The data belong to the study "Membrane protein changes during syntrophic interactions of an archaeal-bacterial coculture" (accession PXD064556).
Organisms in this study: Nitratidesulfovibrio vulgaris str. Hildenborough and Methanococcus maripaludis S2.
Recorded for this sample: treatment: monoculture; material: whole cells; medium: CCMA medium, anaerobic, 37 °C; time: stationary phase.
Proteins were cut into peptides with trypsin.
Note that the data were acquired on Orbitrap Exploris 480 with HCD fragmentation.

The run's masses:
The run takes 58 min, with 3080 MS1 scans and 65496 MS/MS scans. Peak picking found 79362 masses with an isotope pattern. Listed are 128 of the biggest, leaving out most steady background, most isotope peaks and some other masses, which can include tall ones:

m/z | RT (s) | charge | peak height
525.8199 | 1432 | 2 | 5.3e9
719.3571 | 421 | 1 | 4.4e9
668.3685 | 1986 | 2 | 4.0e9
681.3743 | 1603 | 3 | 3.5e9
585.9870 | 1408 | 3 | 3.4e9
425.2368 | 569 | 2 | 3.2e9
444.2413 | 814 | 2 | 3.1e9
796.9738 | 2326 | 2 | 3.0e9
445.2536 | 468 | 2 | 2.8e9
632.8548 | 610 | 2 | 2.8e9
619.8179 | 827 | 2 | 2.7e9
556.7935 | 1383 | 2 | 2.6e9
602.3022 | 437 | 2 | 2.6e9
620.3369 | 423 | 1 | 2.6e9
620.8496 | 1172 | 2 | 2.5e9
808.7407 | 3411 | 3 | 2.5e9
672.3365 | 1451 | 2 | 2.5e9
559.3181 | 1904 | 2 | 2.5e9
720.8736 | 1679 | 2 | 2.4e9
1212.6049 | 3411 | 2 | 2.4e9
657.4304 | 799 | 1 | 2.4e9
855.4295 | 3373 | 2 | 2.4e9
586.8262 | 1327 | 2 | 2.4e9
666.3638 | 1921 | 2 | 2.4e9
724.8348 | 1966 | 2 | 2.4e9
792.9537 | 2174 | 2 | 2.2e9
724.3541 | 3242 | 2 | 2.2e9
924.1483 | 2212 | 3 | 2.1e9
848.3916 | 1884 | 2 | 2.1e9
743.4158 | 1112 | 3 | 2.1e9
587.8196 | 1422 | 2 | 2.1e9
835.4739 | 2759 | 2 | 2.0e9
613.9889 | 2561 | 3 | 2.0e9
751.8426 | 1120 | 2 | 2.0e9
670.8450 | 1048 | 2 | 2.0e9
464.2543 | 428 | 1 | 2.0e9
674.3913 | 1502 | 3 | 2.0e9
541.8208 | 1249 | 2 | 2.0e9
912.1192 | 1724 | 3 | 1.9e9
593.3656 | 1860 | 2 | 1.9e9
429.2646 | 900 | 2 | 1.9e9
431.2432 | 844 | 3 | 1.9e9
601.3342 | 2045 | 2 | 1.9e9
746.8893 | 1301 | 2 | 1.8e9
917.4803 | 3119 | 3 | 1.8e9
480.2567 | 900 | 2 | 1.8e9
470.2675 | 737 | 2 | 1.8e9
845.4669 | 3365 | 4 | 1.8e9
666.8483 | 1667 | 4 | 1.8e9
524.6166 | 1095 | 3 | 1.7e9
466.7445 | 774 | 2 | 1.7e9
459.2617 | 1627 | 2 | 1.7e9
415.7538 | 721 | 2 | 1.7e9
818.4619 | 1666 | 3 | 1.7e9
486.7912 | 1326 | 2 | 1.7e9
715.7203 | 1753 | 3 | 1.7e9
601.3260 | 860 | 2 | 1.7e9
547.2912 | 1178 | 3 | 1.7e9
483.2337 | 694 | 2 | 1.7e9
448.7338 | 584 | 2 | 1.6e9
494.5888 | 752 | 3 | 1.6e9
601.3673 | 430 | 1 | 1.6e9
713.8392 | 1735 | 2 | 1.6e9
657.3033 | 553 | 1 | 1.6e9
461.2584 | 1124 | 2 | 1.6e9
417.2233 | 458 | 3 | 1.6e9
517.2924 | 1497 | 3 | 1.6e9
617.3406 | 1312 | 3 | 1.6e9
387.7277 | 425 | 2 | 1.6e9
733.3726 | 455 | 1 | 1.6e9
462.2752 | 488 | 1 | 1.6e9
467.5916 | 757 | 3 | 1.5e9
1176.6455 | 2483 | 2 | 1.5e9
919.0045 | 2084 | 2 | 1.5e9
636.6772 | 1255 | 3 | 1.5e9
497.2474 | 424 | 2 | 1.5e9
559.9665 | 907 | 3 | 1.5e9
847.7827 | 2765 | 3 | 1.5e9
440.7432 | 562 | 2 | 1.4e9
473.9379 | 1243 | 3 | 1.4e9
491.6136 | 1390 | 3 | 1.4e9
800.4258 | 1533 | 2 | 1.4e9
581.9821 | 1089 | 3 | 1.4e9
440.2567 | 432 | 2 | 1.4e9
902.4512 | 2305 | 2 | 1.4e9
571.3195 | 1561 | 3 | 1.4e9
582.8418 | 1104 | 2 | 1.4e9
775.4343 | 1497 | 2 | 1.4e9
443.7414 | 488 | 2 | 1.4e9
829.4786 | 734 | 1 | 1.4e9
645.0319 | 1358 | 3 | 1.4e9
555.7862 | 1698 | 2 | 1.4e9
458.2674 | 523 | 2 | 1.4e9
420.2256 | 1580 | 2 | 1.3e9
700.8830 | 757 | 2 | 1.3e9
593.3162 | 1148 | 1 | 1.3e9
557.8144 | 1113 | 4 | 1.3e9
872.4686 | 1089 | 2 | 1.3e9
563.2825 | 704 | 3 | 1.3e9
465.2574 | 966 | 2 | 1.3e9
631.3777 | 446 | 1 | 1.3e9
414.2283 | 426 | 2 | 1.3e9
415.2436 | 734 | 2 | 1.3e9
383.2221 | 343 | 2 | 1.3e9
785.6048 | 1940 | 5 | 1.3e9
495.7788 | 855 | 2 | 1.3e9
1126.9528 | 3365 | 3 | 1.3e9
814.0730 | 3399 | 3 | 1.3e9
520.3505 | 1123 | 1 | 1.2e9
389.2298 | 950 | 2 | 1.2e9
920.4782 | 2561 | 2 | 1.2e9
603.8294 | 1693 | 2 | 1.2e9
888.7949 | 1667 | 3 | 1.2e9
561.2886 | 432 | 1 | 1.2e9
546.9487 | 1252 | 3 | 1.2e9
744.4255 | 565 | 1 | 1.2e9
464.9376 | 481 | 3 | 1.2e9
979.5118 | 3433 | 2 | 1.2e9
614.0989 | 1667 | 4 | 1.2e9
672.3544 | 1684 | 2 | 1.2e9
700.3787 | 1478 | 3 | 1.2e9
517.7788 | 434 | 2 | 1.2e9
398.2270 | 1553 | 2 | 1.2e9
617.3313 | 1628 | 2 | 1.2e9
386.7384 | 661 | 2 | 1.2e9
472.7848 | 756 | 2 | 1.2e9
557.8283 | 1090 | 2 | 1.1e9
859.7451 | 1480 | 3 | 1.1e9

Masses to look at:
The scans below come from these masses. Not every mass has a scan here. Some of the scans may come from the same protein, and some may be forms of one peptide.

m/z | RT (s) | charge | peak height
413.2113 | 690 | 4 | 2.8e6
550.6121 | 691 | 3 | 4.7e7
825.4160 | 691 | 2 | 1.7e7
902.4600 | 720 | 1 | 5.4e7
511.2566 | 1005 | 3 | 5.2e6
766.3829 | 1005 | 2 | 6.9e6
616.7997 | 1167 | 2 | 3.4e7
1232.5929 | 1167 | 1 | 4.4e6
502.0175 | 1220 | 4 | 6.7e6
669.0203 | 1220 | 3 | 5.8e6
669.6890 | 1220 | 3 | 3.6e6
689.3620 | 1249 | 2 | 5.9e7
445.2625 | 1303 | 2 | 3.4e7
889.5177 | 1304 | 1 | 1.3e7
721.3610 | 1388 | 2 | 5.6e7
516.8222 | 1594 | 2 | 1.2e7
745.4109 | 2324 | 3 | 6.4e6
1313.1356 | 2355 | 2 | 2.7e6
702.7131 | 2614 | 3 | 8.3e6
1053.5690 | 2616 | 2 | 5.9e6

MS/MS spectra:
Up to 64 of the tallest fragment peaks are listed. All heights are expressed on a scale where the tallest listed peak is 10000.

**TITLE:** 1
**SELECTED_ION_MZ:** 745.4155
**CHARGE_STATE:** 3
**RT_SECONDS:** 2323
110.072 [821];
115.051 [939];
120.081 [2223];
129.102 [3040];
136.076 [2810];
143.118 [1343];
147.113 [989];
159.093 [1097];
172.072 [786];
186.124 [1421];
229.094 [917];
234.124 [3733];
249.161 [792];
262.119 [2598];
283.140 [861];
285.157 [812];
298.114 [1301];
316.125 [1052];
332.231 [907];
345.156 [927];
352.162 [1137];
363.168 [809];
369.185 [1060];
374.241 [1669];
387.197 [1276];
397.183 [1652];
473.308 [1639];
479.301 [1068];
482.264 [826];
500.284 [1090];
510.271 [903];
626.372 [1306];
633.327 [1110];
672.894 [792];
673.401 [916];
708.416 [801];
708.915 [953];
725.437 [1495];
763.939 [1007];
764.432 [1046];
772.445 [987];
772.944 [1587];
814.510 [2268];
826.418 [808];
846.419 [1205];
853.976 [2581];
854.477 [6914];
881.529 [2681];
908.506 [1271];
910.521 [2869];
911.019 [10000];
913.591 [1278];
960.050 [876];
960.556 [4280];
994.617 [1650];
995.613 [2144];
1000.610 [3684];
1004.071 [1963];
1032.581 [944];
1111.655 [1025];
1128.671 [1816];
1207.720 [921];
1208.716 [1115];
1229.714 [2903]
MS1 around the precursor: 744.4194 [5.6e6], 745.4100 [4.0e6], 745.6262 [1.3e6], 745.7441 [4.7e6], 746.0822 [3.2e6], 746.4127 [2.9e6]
Marked peaks: Imm-H (110.072) | b2+ (115.051) | Imm-F (120.081) | y1-H2O+ (129.102) | Imm-Y (136.076) | y1+ (147.113) | b3+ (172.072) | b4+ (229.094) | b5-H2O+ (298.114) | b5+ (316.125) | y3+ (332.231) | b6-H2O+ (397.183) | y4+ (479.301) | b7-H2O+ (510.271) | y5+ (626.372) | y12++ (672.894) | y12++ iso1 (673.401) | y13++ (708.416) | y13++ iso1 (708.915) | y6+ (725.437) | y14-NH3++ (763.939) | y14++ (772.445) | y14++ iso1 (772.944) | y15++ (853.976) | y8+ (881.529) | y16++ (910.521) | y17++ (960.050) | y9+ (994.617) | y11+ (1207.720) | y11+ iso1 (1208.716)
Sequence: GGGGSVLYQAHNVLGVVFFGKK
Match probability: 0.90
Probable co-eluting peptide: NFTQSVDLIVNLK, 2+, precursor 745.92. Ions: b2+ (262.119) | b3+ (363.168) | y3+ (374.241) | y4+ (473.308) | y7+ (814.510) | y9+ (1000.610) | y10+ (1128.671) | y11+ (1229.714)

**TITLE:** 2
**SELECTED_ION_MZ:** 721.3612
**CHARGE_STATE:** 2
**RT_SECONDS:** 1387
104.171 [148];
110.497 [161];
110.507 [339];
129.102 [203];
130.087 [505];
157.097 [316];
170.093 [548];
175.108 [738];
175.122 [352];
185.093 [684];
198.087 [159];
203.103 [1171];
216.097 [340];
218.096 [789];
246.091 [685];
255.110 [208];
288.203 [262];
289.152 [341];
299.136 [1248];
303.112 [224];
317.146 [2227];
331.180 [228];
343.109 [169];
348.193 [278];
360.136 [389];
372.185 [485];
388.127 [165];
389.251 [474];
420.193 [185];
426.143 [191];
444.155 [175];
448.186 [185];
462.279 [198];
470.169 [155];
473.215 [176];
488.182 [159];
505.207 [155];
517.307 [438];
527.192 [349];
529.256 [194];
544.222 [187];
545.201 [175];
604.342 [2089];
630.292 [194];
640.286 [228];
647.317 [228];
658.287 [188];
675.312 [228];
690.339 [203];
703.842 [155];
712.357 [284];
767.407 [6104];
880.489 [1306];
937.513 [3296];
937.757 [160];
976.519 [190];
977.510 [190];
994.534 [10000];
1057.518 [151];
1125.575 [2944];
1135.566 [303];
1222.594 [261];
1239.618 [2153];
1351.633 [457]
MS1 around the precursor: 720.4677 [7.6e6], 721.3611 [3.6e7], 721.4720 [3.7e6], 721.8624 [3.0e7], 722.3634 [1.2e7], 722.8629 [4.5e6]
Marked peaks: a2+ (175.108) | y1+ (175.122) | b2-H2O+ (185.093) | int TN-H2O (198.087) | b2+ (203.103) | int TN (216.097) | int NM-CO (218.096) | int NM (246.091) | y2+ (288.203) | a3+ (289.152) | b3-H2O+ (299.136) | int NMG (303.112) | b3+ (317.146) | int NMGG (360.136) | y3+ (389.251) | a4+ (420.193) | b4+ (448.186) | b5-NH3+ (488.182) | b5+ (505.207) | y4+ (517.307) | b6-H2O+ (544.222) | b6-NH3+ (545.201) | y5+ (604.342) | a7+ (647.317) | b7-NH3+ (658.287) | b7+ (675.312) | prec-H2O++ (712.357) | y6+ (767.407) | y7+ (880.489) | y8+ (937.513) | y9-H2O+ (976.519) | y9-NH3+ (977.510) | y9+ (994.534) | y10+ (1125.575) | y11-NH3+ (1222.594) | y11+ (1239.618)
Sequence: TTNMGGIYSQTIR
Match probability: 0.99

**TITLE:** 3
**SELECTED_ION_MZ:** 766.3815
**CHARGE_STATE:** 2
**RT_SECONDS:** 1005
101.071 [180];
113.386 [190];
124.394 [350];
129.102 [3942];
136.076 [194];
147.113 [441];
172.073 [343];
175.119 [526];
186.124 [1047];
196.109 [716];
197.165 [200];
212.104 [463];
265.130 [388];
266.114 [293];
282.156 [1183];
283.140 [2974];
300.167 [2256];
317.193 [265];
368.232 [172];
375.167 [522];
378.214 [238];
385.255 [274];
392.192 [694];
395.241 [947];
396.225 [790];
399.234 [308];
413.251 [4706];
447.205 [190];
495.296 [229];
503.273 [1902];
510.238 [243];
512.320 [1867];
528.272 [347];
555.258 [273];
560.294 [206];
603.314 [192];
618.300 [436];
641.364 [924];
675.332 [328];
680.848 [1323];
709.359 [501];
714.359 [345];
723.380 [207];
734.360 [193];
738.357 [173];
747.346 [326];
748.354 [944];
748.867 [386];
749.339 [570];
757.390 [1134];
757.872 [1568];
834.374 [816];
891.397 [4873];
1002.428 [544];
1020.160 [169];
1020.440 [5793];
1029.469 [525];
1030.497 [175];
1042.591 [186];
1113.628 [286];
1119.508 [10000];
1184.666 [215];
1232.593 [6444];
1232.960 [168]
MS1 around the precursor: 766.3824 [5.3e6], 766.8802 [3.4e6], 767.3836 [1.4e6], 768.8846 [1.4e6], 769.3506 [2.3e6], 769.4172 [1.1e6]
Marked peaks: b2+ (172.073) | y1+ (175.119) | int GK (186.124) | b3-H2O+ (282.156) | b3-NH3+ (283.140) | b3+ (300.167) | y3+ (317.193) | a4+ (385.255) | b4-H2O+ (395.241) | b4-NH3+ (396.225) | b4+ (413.251) | b5-NH3+ (495.296) | y4+ (503.273) | b5+ (512.320) | y5+ (618.300) | b6+ (641.364) | y12++ (680.848) | y13++ (709.359) | y6+ (747.346) | prec-NH3++ (757.872) | y7+ (834.374) | y8+ (891.397) | y9-H2O+ (1002.428) | y9+ (1020.440) | y10+ (1119.508) | y11+ (1232.593)
Sequence: NGKIVEGSEDWAAR
Match probability: 0.99

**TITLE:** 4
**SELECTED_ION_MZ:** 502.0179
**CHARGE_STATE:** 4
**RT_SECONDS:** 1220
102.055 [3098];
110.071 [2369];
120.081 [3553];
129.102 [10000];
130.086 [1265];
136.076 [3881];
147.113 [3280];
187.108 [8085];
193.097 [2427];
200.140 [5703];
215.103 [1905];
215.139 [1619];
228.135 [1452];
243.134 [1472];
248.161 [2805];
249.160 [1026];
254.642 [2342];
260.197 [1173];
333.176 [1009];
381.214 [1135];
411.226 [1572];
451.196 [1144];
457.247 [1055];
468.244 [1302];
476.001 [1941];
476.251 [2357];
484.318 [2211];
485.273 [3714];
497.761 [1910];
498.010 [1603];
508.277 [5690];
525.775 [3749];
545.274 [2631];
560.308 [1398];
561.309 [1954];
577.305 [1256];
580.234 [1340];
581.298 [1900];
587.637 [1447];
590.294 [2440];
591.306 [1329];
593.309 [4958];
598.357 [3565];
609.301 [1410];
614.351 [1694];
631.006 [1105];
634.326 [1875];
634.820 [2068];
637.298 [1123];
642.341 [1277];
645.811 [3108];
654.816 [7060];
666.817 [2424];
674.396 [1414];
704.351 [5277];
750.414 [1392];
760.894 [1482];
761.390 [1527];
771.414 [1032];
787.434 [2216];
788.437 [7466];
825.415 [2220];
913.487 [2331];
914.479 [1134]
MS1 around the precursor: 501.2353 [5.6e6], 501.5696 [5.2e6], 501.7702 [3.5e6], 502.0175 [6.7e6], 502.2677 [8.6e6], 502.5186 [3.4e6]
Marked peaks: Imm-E (102.055) | Imm-H (110.071) | y1-H2O+ (129.102) | y1-NH3+ (130.086) | Imm-Y (136.076) | y1+ (147.113) | a2+ (200.140) | int EI-CO (215.139) | b2+ (228.135) | int EI (243.134) | y2+ (248.161) | y4++ (254.642) | y3+ (411.226) | y7++ (457.247) | b4-NH3+ (468.244) | b4+ (485.273) | prec-NH3++++ (497.761) | prec-NH3++++ iso1 (498.010) | y4+ (508.277) | y8++ (525.775) | y9++ (590.294) | y14+++ (593.309) | b5+ (598.357) | y15+++ (631.006) | y10-H2O++ (645.811) | y10++ (654.816) | y11++ (704.351) | y6+ (750.414) | y12++ (760.894) | y12++ iso1 (761.390) | y13++ (825.415) | y7+ (913.487)
Sequence: NLKEIVEEHYNKPYTK
Match probability: 0.99

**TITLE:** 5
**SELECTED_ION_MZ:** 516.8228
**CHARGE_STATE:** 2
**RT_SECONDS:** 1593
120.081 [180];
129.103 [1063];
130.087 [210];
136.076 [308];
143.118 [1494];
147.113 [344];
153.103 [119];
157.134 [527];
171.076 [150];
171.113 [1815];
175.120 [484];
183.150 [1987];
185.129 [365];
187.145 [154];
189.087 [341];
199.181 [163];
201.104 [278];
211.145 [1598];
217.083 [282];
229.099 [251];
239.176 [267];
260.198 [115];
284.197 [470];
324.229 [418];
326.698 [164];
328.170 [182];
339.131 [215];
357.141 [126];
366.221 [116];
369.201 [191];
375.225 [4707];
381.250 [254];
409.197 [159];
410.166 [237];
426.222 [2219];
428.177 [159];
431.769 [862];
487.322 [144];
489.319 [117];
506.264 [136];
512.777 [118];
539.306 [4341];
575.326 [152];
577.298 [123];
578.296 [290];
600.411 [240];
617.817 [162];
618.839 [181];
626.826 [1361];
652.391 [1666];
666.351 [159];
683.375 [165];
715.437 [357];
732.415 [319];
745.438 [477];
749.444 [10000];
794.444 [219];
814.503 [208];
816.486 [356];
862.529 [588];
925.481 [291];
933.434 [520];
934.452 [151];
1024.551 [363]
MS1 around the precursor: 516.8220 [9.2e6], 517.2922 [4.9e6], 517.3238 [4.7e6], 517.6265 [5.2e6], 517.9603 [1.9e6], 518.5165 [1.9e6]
Marked peaks: a2+ (143.118) | b2-H2O+ (153.103) | b2+ (171.113) | y1+ (175.120) | int LP-CO (183.150) | int LP (211.145) | b3+ (284.197) | int ILP (324.229) | y6++ (326.698) | y3+ (369.201) | y7++ (375.225) | b4+ (381.250) | y4-NH3+ (409.197) | y4+ (426.222) | y8++ (431.769) | y5+ (539.306) | y6+ (652.391) | y7-NH3+ (732.415) | y7+ (749.444) | y8+ (862.529)
Sequence: GILPIIGGHR
Match probability: 0.99
Probable co-eluting peptide: ALIPMVMKEDKFK, 3+, precursor 517.29. Ions: y1+ (147.113) | b2+ (185.129) | y5+ (666.351) | y6+ (794.444) | y7+ (925.481) | y8+ (1024.551)

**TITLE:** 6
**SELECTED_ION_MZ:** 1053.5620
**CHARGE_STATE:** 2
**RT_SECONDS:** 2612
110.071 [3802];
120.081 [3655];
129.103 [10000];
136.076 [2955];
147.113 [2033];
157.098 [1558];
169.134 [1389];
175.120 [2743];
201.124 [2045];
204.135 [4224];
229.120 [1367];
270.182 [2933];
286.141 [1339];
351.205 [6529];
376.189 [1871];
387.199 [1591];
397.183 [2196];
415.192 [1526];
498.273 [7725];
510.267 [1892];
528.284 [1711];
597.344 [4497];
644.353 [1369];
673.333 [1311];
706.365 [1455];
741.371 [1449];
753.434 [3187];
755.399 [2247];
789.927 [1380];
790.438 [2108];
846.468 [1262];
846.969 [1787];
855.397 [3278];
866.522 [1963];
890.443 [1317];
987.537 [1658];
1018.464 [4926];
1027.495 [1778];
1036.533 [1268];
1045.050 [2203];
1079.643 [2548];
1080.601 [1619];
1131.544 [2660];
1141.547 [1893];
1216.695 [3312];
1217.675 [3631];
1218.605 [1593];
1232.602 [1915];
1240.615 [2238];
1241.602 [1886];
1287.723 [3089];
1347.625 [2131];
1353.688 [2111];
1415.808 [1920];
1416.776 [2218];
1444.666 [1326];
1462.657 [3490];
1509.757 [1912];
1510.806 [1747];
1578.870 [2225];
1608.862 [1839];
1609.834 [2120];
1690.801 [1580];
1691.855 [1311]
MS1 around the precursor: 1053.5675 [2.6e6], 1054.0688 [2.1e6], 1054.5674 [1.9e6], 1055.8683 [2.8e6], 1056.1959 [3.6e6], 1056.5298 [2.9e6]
Against scan 1, this peptide measures about 128.12 Da lighter. Recurring here: that scan's y1+. Shifted by that mass, divided by the ion's charge: scan 1's y9+ to 866.522 (y8+ here), y13++ to 644.353 (y12++ here), y15++ to 789.927 (y14++ here), y16++ to 846.468 (y15++ here).
Marked peaks: Imm-H (110.071) | Imm-F (120.081) | y1-H2O+ (129.103) | Imm-Y (136.076) | y1+ (147.113) | int GV (157.098) | y2+ (204.135) | int VLG (270.182) | y3+ (351.205) | a6+ (387.199) | b6-H2O+ (397.183) | b6+ (415.192) | y4+ (498.273) | b7-H2O+ (510.267) | b7+ (528.284) | y5+ (597.344) | y12++ (644.353) | b8-H2O+ (673.333) | y7+ (753.434) | b16++ (755.399) | y14++ (789.927) | y15++ (846.468) | y15++ iso1 (846.969) | y8+ (866.522) | b10+ (890.443) | y19-H2O++ (987.537) | b11+ (1027.495) | prec-NH3++ (1045.050) | y10+ (1079.643) | b12+ (1141.547) | y11+ (1216.695) | b13+ (1240.615) | y12+ (1287.723) | b14+ (1353.688) | y13+ (1415.808) | b16+ (1509.757) | y14+ (1578.870) | b17+ (1608.862)
Sequence: GGGGSVLYQAHNVLGVVFFGK
Match probability: 0.99

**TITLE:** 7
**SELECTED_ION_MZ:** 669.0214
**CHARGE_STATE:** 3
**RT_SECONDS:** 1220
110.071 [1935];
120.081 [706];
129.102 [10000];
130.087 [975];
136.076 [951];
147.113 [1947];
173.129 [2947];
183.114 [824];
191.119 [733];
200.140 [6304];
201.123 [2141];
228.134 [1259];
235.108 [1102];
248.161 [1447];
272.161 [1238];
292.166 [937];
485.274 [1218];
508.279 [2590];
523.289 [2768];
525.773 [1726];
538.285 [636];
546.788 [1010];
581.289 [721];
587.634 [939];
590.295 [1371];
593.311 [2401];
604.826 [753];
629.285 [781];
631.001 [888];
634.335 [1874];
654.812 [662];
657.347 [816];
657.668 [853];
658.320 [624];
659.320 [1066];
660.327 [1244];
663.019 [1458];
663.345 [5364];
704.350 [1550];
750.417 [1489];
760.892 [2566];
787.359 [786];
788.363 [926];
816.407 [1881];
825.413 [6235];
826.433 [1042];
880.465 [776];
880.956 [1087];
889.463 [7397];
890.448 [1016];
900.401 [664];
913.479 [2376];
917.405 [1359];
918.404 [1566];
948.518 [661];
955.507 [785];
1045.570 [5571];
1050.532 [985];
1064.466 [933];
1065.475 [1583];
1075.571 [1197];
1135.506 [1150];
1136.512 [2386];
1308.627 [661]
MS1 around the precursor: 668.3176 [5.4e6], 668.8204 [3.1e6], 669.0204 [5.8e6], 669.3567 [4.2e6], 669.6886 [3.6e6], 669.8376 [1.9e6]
Same neutral mass as scan 4, at another charge and at about the same time. Recurring here: scan 4's y8++, y9++, y10++, y11++, y12++, y13++, y14+++ and y15+++.
Marked peaks: Imm-H (110.071) | y1-H2O+ (129.102) | y1-NH3+ (130.087) | Imm-Y (136.076) | y1+ (147.113) | a2+ (200.140) | b2+ (228.134) | y2+ (248.161) | b4+ (485.274) | y4+ (508.279) | y8++ (525.773) | b9++ (546.788) | y9-H2O++ (581.289) | y9++ (590.295) | y14+++ (593.311) | y15+++ (631.001) | y10++ (654.812) | prec-H2O+++ (663.019) | prec-NH3+++ (663.345) | y11++ (704.350) | y6+ (750.417) | y12++ (760.892) | y13-H2O++ (816.407) | y13++ (825.413) | y14-H2O++ (880.465) | y14-NH3++ (880.956) | y14++ (889.463) | y7+ (913.479) | b8+ (955.507) | y8+ (1050.532) | y10+ (1308.627)
Sequence: NLKEIVEEHYNKPYTK
Match probability: 0.99

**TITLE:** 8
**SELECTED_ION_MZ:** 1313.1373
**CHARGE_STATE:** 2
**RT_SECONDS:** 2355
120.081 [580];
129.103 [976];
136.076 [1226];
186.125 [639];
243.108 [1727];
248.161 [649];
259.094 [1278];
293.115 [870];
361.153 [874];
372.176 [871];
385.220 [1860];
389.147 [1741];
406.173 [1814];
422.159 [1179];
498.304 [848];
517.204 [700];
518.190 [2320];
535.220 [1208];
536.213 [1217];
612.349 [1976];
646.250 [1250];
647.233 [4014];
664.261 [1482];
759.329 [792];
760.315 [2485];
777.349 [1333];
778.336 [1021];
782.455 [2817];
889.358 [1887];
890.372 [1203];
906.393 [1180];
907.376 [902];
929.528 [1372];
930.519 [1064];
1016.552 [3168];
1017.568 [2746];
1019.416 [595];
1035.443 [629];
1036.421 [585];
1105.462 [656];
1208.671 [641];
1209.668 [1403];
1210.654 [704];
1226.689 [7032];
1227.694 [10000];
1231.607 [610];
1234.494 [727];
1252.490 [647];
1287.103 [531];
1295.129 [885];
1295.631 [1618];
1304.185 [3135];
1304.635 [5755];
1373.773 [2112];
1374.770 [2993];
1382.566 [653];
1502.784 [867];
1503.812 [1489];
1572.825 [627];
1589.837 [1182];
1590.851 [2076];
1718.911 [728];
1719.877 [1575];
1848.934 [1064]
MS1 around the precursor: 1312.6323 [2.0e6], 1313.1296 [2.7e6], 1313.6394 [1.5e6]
Marked peaks: Imm-F (120.081) | y1-H2O+ (129.103) | Imm-Y (136.076) | b2+ (243.108) | y2+ (248.161) | int EE (259.094) | int YE (293.115) | int EEL (372.176) | y3+ (385.220) | b3-NH3+ (389.147) | b3+ (406.173) | int YEE (422.159) | y4+ (498.304) | b4-H2O+ (517.204) | b4-NH3+ (518.190) | b4+ (535.220) | y5+ (612.349) | b5-H2O+ (646.250) | b5-NH3+ (647.233) | b5+ (664.261) | b6-H2O+ (759.329) | b6-NH3+ (760.315) | b6+ (777.349) | y7+ (782.455) | b7-NH3+ (889.358) | b7+ (906.393) | y8+ (929.528) | y9+ (1016.552) | b8+ (1035.443) | y11-H2O+ (1208.671) | y11-NH3+ (1209.668) | y11+ (1226.689) | y11+ iso1 (1227.694) | b10-NH3+ (1234.494) | y12+ (1373.773) | y12+ iso1 (1374.770) | y13+ (1502.784) | y14-NH3+ (1572.825) | y14+ (1589.837) | y14+ iso1 (1590.851)
Sequence: QNYEELEESEFPISFGINLHTK picked at isotope +1
Match probability: 0.99

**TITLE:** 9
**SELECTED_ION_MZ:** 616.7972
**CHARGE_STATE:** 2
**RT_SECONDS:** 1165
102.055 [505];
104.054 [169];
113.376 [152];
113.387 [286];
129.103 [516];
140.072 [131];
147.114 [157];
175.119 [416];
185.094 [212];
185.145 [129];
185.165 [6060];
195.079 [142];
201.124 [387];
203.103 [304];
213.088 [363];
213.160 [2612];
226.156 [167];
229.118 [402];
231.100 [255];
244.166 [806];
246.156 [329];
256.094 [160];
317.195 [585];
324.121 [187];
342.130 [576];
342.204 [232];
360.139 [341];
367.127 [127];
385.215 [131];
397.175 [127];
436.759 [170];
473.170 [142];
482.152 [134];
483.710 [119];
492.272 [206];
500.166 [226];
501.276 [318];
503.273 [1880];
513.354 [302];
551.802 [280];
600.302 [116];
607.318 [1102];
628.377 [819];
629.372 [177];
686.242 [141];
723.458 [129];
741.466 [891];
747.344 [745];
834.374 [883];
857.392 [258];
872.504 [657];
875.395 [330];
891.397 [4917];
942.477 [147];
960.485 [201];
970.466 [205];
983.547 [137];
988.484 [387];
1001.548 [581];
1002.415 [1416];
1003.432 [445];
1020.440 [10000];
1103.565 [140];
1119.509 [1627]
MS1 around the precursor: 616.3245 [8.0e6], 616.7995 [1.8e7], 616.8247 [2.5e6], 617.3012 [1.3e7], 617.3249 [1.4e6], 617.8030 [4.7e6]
Against scan 3, this peptide measures about 299.17 Da lighter. Recurring here: scan 3's y1+, y3+, y4+, y6+, y7+, y8+, y9+ and y10+. Shifted by that mass: scan 3's b6+ to 342.204 (b3+ here).
Marked peaks: Imm-E (102.055) | y1+ (175.119) | a2+ (185.165) | int VE-CO (201.124) | b2+ (213.160) | int VE (229.118) | y2+ (246.156) | y3+ (317.195) | b3+ (342.204) | y4+ (503.273) | y6+ (747.344) | y7+ (834.374) | y8+ (891.397) | y9+ (1020.440) | y10+ (1119.509)
Sequence: IVEGSEDWAAR
Match probability: 0.90
Probable co-eluting peptide: ETEMIDRLPK, 2+, precursor 616.32. Ions: y1+ (147.114) | b2+ (231.100) | y2+ (244.166) | b3+ (360.139) | y4+ (513.354) | y5+ (628.377) | y6+ (741.466) | y7+ (872.504) | b7+ (875.395) | b8+ (988.484) | y8+ (1001.548)

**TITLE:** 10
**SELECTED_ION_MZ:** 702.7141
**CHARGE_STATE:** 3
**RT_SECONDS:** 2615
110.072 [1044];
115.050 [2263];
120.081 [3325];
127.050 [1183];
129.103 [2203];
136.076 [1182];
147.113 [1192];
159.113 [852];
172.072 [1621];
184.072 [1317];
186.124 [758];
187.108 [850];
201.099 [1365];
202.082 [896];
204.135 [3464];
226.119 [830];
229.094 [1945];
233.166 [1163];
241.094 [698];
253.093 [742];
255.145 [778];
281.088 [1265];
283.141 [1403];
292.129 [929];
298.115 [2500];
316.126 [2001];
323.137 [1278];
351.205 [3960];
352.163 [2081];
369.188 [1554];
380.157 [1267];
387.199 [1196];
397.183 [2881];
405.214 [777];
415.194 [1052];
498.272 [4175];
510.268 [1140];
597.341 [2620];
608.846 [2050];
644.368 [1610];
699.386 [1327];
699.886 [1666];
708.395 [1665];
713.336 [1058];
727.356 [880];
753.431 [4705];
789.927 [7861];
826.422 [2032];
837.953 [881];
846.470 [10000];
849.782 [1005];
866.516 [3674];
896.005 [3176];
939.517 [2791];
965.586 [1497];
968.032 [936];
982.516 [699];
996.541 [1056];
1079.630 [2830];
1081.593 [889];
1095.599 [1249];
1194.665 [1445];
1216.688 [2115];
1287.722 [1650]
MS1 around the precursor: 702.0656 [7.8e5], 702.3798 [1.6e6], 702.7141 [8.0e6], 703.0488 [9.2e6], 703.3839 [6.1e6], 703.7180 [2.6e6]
The same neutral mass as scan 6, at another charge and at about the same time. Shared peaks include scan 6's y7+, y8+, y10+, y11+, y12+, y12++, y14++ and y15++.
Marked peaks: Imm-H (110.072) | b2+ (115.050) | Imm-F (120.081) | y1-H2O+ (129.103) | Imm-Y (136.076) | y1+ (147.113) | b3+ (172.072) | int GGS-H2O (184.072) | y2-H2O+ (186.124) | y2-NH3+ (187.108) | a4+ (201.099) | int GGS (202.082) | y2+ (204.135) | b4+ (229.094) | int YQ (292.129) | b5-H2O+ (298.115) | b5+ (316.126) | y3+ (351.205) | a6+ (387.199) | b6-H2O+ (397.183) | int LYQ (405.214) | b6+ (415.194) | y4+ (498.272) | b7-H2O+ (510.268) | y5+ (597.341) | y11++ (608.846) | y12++ (644.368) | y13-NH3++ (699.886) | y13++ (708.395) | y7+ (753.431) | y14++ (789.927) | y15-NH3++ (837.953) | y15++ (846.470) | y8+ (866.516) | y16++ (896.005) | y17++ (939.517) | y9+ (965.586) | y18++ (968.032) | y19++ (996.541) | y10+ (1079.630) | y11+ (1216.688) | y12+ (1287.722)
Sequence: GGGGSVLYQAHNVLGVVFFGK
Match probability: 0.99

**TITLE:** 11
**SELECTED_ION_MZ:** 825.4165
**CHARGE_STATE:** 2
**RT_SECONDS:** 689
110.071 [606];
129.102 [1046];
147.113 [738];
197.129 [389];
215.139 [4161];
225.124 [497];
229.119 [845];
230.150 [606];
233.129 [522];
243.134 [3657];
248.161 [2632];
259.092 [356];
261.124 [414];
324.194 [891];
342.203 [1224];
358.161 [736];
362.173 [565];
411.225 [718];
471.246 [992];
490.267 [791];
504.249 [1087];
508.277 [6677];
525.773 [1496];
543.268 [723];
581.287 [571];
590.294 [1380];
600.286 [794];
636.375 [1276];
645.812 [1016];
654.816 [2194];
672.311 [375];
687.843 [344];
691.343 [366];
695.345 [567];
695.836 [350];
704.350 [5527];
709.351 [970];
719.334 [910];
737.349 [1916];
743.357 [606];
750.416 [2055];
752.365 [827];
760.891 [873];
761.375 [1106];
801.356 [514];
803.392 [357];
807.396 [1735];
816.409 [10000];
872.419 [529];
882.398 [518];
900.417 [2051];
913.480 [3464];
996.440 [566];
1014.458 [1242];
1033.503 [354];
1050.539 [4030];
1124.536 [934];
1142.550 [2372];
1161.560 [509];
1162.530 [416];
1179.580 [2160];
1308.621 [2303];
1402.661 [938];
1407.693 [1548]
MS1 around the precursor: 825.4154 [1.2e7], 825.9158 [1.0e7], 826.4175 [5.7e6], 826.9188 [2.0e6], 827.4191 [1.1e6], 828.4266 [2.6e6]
Relative to scan 7, this peptide measures about 355.22 Da lighter. Shared peaks include that scan's y7+, y8+, y8++, y9++, y10+, y10++, y11++ and y12++. Shifted by that mass: that scan's b8+ to 600.286 (b5+ here).
Marked peaks: Imm-H (110.071) | y1-H2O+ (129.102) | y1+ (147.113) | a2+ (215.139) | b2-H2O+ (225.124) | int VE (229.119) | y2-H2O+ (230.150) | int PY-CO (233.129) | b2+ (243.134) | y2+ (248.161) | int EE (259.092) | int PY (261.124) | b3-H2O+ (324.194) | b3+ (342.203) | int VEE (358.161) | int PYT (362.173) | y3+ (411.225) | b4+ (471.246) | y4-H2O+ (490.267) | y4+ (508.277) | y8++ (525.773) | int HYNK (543.268) | y9-H2O++ (581.287) | y9++ (590.294) | b5+ (600.286) | y5+ (636.375) | y10-H2O++ (645.812) | y10++ (654.816) | y11-H2O++ (695.345) | y11-NH3++ (695.836) | y11++ (704.350) | a6+ (709.351) | b6-H2O+ (719.334) | b6+ (737.349) | b12-H2O++ (743.357) | y6+ (750.416) | b12++ (752.365) | y12++ (760.891) | prec-H2O++ (816.409) | a7+ (872.419) | b7-H2O+ (882.398) | b7+ (900.417) | y7+ (913.480) | b8-H2O+ (996.440) | b8+ (1014.458) | y8-NH3+ (1033.503) | y8+ (1050.539) | b9-H2O+ (1124.536) | b9+ (1142.550) | y9+ (1179.580) | y10+ (1308.621) | b11+ (1402.661) | y11+ (1407.693)
Sequence: EIVEEHYNKPYTK
Match probability: 0.99

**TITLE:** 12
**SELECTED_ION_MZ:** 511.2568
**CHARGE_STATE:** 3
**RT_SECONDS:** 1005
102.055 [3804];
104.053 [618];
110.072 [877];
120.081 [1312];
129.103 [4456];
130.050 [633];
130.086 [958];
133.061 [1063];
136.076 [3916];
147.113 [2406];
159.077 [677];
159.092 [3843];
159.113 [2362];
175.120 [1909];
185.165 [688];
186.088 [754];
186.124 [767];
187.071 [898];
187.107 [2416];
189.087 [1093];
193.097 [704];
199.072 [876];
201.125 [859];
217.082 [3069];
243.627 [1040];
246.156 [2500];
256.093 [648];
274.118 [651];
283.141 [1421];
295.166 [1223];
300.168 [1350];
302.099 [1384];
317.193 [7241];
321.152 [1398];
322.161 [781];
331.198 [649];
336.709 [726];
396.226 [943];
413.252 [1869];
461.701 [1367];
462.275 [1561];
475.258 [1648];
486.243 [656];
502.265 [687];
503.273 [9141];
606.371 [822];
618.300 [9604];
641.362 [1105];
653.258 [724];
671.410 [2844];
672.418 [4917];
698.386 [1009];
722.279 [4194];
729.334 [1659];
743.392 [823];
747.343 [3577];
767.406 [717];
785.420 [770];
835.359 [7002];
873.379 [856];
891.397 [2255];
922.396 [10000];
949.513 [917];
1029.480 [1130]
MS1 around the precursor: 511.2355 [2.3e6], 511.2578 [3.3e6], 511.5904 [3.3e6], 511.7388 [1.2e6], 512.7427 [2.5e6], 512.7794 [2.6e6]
Same neutral mass as scan 3, in a different charge state and at about the same time. Recurring here: that scan's b4+, b6+, y1+, y3+, y4+, y5+, y6+ and y8+.
Marked peaks: Imm-E (102.055) | int EG-CO (159.077) | Imm-W (159.092) | y1+ (175.120) | int GK (186.124) | int EG (187.071) | int SE-CO (189.087) | int SE-H2O (199.072) | int SE (217.082) | y4-NH3++ (243.627) | y2+ (246.156) | b3-NH3+ (283.141) | b3+ (300.168) | y3+ (317.193) | b4-NH3+ (396.226) | b4+ (413.252) | y4-NH3+ (486.243) | y4+ (503.273) | y5+ (618.300) | b6+ (641.362) | b7+ (698.386) | y6-H2O+ (729.334) | y6+ (747.343) | b8-H2O+ (767.406) | b8+ (785.420) | y8-H2O+ (873.379) | y8+ (891.397) | b10+ (1029.480)
Sequence: NGKIVEGSEDWAAR
Match probability: 0.99

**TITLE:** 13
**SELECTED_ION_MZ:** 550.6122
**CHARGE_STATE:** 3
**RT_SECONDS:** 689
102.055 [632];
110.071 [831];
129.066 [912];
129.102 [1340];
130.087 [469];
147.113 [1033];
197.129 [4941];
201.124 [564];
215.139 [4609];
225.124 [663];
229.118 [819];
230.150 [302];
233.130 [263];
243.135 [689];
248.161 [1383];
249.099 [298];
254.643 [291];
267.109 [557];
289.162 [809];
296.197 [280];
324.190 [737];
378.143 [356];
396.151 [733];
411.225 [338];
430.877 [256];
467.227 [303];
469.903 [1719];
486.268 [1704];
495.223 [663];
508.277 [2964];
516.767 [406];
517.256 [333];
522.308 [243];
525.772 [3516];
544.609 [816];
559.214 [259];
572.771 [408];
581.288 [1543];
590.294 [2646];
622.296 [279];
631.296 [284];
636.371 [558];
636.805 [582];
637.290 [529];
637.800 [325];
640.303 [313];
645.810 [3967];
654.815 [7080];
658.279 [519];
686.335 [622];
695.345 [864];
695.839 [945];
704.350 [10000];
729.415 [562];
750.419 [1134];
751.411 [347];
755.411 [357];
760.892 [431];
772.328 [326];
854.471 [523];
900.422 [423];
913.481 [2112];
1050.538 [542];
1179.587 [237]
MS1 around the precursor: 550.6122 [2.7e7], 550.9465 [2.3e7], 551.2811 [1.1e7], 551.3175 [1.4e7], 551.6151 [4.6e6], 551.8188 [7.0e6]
The same neutral mass as scan 11, at another charge and at about the same time. The peaks in common include that scan's y7+, y8+, y8++, y9+, y9++, y10++, y11++ and y12++.
Marked peaks: a1+ (102.055) | Imm-H (110.071) | y1-H2O+ (129.102) | y1-NH3+ (130.087) | y1+ (147.113) | int VE-CO (201.124) | a2+ (215.139) | b2-H2O+ (225.124) | int VE (229.118) | y2-H2O+ (230.150) | b2+ (243.135) | y2+ (248.161) | int EH-H2O (249.099) | y4++ (254.643) | int EH (267.109) | b3-H2O+ (324.190) | int EEH-H2O (378.143) | int EEH (396.151) | y3+ (411.225) | y11+++ (469.903) | int VEEH (495.223) | y4+ (508.277) | y8-H2O++ (516.767) | y8-NH3++ (517.256) | y8++ (525.772) | prec-H2O+++ (544.609) | int EEHY (559.214) | y9-H2O++ (581.288) | y9++ (590.294) | y5+ (636.371) | y10-H2O++ (645.810) | y10++ (654.815) | y11-H2O++ (695.345) | y11-NH3++ (695.839) | y11++ (704.350) | y6+ (750.419) | y12++ (760.892) | y7+ (913.481) | y8+ (1050.538) | y9+ (1179.587)
Sequence: EIVEEHYNKPYTK
Match probability: 0.99

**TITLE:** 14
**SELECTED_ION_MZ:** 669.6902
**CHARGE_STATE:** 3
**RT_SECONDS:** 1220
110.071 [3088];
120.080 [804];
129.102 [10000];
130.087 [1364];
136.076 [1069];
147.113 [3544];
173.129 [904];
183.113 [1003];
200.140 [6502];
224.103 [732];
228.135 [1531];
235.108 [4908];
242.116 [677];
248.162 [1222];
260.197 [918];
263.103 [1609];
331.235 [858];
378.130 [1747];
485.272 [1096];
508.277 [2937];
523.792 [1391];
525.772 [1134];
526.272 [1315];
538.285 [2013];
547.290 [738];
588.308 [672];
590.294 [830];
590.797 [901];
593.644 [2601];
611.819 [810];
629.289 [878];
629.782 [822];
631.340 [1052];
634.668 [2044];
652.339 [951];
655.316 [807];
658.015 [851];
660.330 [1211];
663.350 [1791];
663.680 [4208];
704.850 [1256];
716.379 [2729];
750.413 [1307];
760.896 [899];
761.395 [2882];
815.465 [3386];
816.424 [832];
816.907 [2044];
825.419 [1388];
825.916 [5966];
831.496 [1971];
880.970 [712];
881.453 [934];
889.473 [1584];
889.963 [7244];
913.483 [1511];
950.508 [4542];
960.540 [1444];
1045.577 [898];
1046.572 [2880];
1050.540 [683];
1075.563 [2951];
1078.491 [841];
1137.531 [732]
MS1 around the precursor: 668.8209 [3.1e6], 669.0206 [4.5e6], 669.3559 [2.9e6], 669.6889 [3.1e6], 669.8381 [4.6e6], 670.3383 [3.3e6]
Marked peaks: Imm-H (110.071) | y1-H2O+ (129.102) | y1-NH3+ (130.087) | Imm-Y (136.076) | y1+ (147.113) | a2+ (200.140) | b2+ (228.135) | y2+ (248.162) | b4+ (485.272) | y4+ (508.277) | y8++ (525.772) | y8++ iso1 (526.272) | y9++ (590.294) | y9++ iso1 (590.797) | prec-NH3+++ (663.350) | prec-NH3+++ iso1 (663.680) | y6+ (750.413) | y12++ (760.896) | y12++ iso1 (761.395) | y13-NH3++ (816.907) | y13++ (825.419) | y13++ iso1 (825.916) | y14++ (889.473) | y7+ (913.483) | y8+ (1050.540)
Sequence: NLKEIVEEHYNKPYTK picked at isotope +2
Match probability: 0.99

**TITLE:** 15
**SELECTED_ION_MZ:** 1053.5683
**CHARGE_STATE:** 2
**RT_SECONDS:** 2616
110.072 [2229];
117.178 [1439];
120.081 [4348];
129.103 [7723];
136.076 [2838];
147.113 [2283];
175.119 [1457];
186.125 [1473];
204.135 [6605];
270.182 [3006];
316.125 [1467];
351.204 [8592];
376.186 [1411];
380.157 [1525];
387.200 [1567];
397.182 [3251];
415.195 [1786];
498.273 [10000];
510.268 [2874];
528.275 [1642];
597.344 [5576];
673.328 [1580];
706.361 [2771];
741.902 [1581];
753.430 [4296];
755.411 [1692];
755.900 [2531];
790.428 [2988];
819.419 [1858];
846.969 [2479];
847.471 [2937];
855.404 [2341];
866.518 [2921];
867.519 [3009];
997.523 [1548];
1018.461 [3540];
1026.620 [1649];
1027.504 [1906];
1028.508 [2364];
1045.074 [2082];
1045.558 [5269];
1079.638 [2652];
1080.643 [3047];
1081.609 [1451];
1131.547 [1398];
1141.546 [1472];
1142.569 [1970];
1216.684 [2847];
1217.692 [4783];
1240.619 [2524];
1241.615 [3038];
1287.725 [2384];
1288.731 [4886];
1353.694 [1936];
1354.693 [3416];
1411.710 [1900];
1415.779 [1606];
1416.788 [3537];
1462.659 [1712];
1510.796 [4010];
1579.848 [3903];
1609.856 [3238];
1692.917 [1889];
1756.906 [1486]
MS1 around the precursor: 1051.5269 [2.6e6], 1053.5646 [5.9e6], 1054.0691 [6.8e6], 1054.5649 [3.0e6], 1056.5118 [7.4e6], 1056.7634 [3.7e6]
The same neutral mass as scan 10, in a different charge state and at about the same time. Recurring here: that scan's y3+, y4+, y5+, y7+, y8+, y10+, y11+ and y12+.
Marked peaks: Imm-H (110.072) | Imm-F (120.081) | y1-H2O+ (129.103) | Imm-Y (136.076) | y1+ (147.113) | y2-H2O+ (186.125) | y2+ (204.135) | int VLG (270.182) | b5+ (316.125) | y3+ (351.204) | a6+ (387.200) | b6-H2O+ (397.182) | b6+ (415.195) | y4+ (498.273) | b7-H2O+ (510.268) | b7+ (528.275) | y5+ (597.344) | b8-H2O+ (673.328) | y7+ (753.430) | y8+ (866.518) | y8+ iso1 (867.519) | b11+ (1027.504) | b11+ iso1 (1028.508) | y10+ (1079.638) | y10+ iso1 (1080.643) | b12+ (1141.546) | y11+ (1216.684) | b13+ (1240.619) | b13+ iso1 (1241.615) | y12+ (1287.725) | b14+ (1353.694) | y13+ (1415.779)
Sequence: GGGGSVLYQAHNVLGVVFFGK
Match probability: 0.99

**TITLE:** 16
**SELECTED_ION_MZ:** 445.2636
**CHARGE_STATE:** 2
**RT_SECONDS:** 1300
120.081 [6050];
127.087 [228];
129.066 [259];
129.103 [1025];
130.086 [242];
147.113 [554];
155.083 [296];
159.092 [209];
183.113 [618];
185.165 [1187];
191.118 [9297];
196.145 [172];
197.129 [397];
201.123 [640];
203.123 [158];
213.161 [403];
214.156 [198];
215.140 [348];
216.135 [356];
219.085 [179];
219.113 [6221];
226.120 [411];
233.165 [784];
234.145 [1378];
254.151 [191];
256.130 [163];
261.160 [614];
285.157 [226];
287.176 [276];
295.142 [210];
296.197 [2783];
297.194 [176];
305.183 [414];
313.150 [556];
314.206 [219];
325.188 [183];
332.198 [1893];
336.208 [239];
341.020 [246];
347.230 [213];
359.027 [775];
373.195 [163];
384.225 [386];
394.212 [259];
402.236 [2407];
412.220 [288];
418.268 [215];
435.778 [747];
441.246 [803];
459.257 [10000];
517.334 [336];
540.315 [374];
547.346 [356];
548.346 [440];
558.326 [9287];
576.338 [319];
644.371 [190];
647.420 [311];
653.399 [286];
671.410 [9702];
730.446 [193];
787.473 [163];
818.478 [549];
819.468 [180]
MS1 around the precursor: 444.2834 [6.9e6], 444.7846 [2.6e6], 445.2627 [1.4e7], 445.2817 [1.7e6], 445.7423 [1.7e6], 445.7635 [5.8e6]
Marked peaks: Imm-F (120.081) | int GP-CO (127.087) | y1-H2O+ (129.103) | y1-NH3+ (130.086) | y1+ (147.113) | int GP (155.083) | int LV-CO (185.165) | a2+ (191.118) | int LV (213.161) | y2-H2O+ (216.135) | b2+ (219.113) | int GPA (226.120) | int FL-CO (233.165) | y2+ (234.145) | int VGP (254.151) | int PAS (256.130) | int FL (261.160) | y3+ (305.183) | int GPAS (313.150) | int VGPA (325.188) | b3+ (332.198) | y7++ (336.208) | y4-H2O+ (384.225) | y4+ (402.236) | y5-H2O+ (441.246) | y5+ (459.257) | y6-H2O+ (540.315) | y6+ (558.326) | y7-H2O+ (653.399) | y7+ (671.410) | y8+ (818.478)
Sequence: AFLVGPASK
Match probability: 0.99

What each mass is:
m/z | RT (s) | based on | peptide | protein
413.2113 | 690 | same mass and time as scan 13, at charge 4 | EIVEEHYNKPYTK | Glyceraldehyde-3-phosphate ferredoxin oxidoreductase (Q6LYP3)
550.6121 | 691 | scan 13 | EIVEEHYNKPYTK | Glyceraldehyde-3-phosphate ferredoxin oxidoreductase (Q6LYP3)
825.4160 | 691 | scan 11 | EIVEEHYNKPYTK | Glyceraldehyde-3-phosphate ferredoxin oxidoreductase (Q6LYP3)
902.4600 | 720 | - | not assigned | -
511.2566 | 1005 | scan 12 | NGKIVEGSEDWAAR | Glyceraldehyde-3-phosphate ferredoxin oxidoreductase (Q6LYP3)
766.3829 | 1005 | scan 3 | NGKIVEGSEDWAAR | Glyceraldehyde-3-phosphate ferredoxin oxidoreductase (Q6LYP3)
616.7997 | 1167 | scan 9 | IVEGSEDWAAR | Glyceraldehyde-3-phosphate ferredoxin oxidoreductase (Q6LYP3)
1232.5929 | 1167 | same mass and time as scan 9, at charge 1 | IVEGSEDWAAR | Glyceraldehyde-3-phosphate ferredoxin oxidoreductase (Q6LYP3)
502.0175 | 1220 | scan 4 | NLKEIVEEHYNKPYTK | Glyceraldehyde-3-phosphate ferredoxin oxidoreductase (Q6LYP3)
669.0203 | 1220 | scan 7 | NLKEIVEEHYNKPYTK | Glyceraldehyde-3-phosphate ferredoxin oxidoreductase (Q6LYP3)
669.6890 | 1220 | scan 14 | NLKEIVEEHYNKPYTK picked at isotope +2 | Glyceraldehyde-3-phosphate ferredoxin oxidoreductase (Q6LYP3)
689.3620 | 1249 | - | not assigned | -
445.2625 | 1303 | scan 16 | AFLVGPASK | Glyceraldehyde-3-phosphate ferredoxin oxidoreductase (Q6LYP3)
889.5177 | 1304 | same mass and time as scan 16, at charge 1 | AFLVGPASK | Glyceraldehyde-3-phosphate ferredoxin oxidoreductase (Q6LYP3)
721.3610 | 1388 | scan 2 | TTNMGGIYSQTIR | Glyceraldehyde-3-phosphate ferredoxin oxidoreductase (Q6LYP3)
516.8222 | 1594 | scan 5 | GILPIIGGHR | Glyceraldehyde-3-phosphate ferredoxin oxidoreductase (Q6LYP3)
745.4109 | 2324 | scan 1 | GGGGSVLYQAHNVLGVVFFGKK | Glyceraldehyde-3-phosphate ferredoxin oxidoreductase (Q6LYP3)
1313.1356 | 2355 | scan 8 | QNYEELEESEFPISFGINLHTK picked at isotope +1 | Glyceraldehyde-3-phosphate ferredoxin oxidoreductase (Q6LYP3)
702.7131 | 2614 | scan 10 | GGGGSVLYQAHNVLGVVFFGK | Glyceraldehyde-3-phosphate ferredoxin oxidoreductase (Q6LYP3)
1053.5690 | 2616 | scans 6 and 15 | GGGGSVLYQAHNVLGVVFFGK | Glyceraldehyde-3-phosphate ferredoxin oxidoreductase (Q6LYP3)

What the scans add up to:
- Scans 1, 2, 3, 4, 5, 6, 7, 8, 9, 10, 11, 12, 13, 14, 15 and 16: 10 peptides of Glyceraldehyde-3-phosphate ferredoxin oxidoreductase (MMP0945, Q6LYP3). These scans cover residues 10-31, 51-60, 146-203 and 208-223 of its 613 residues.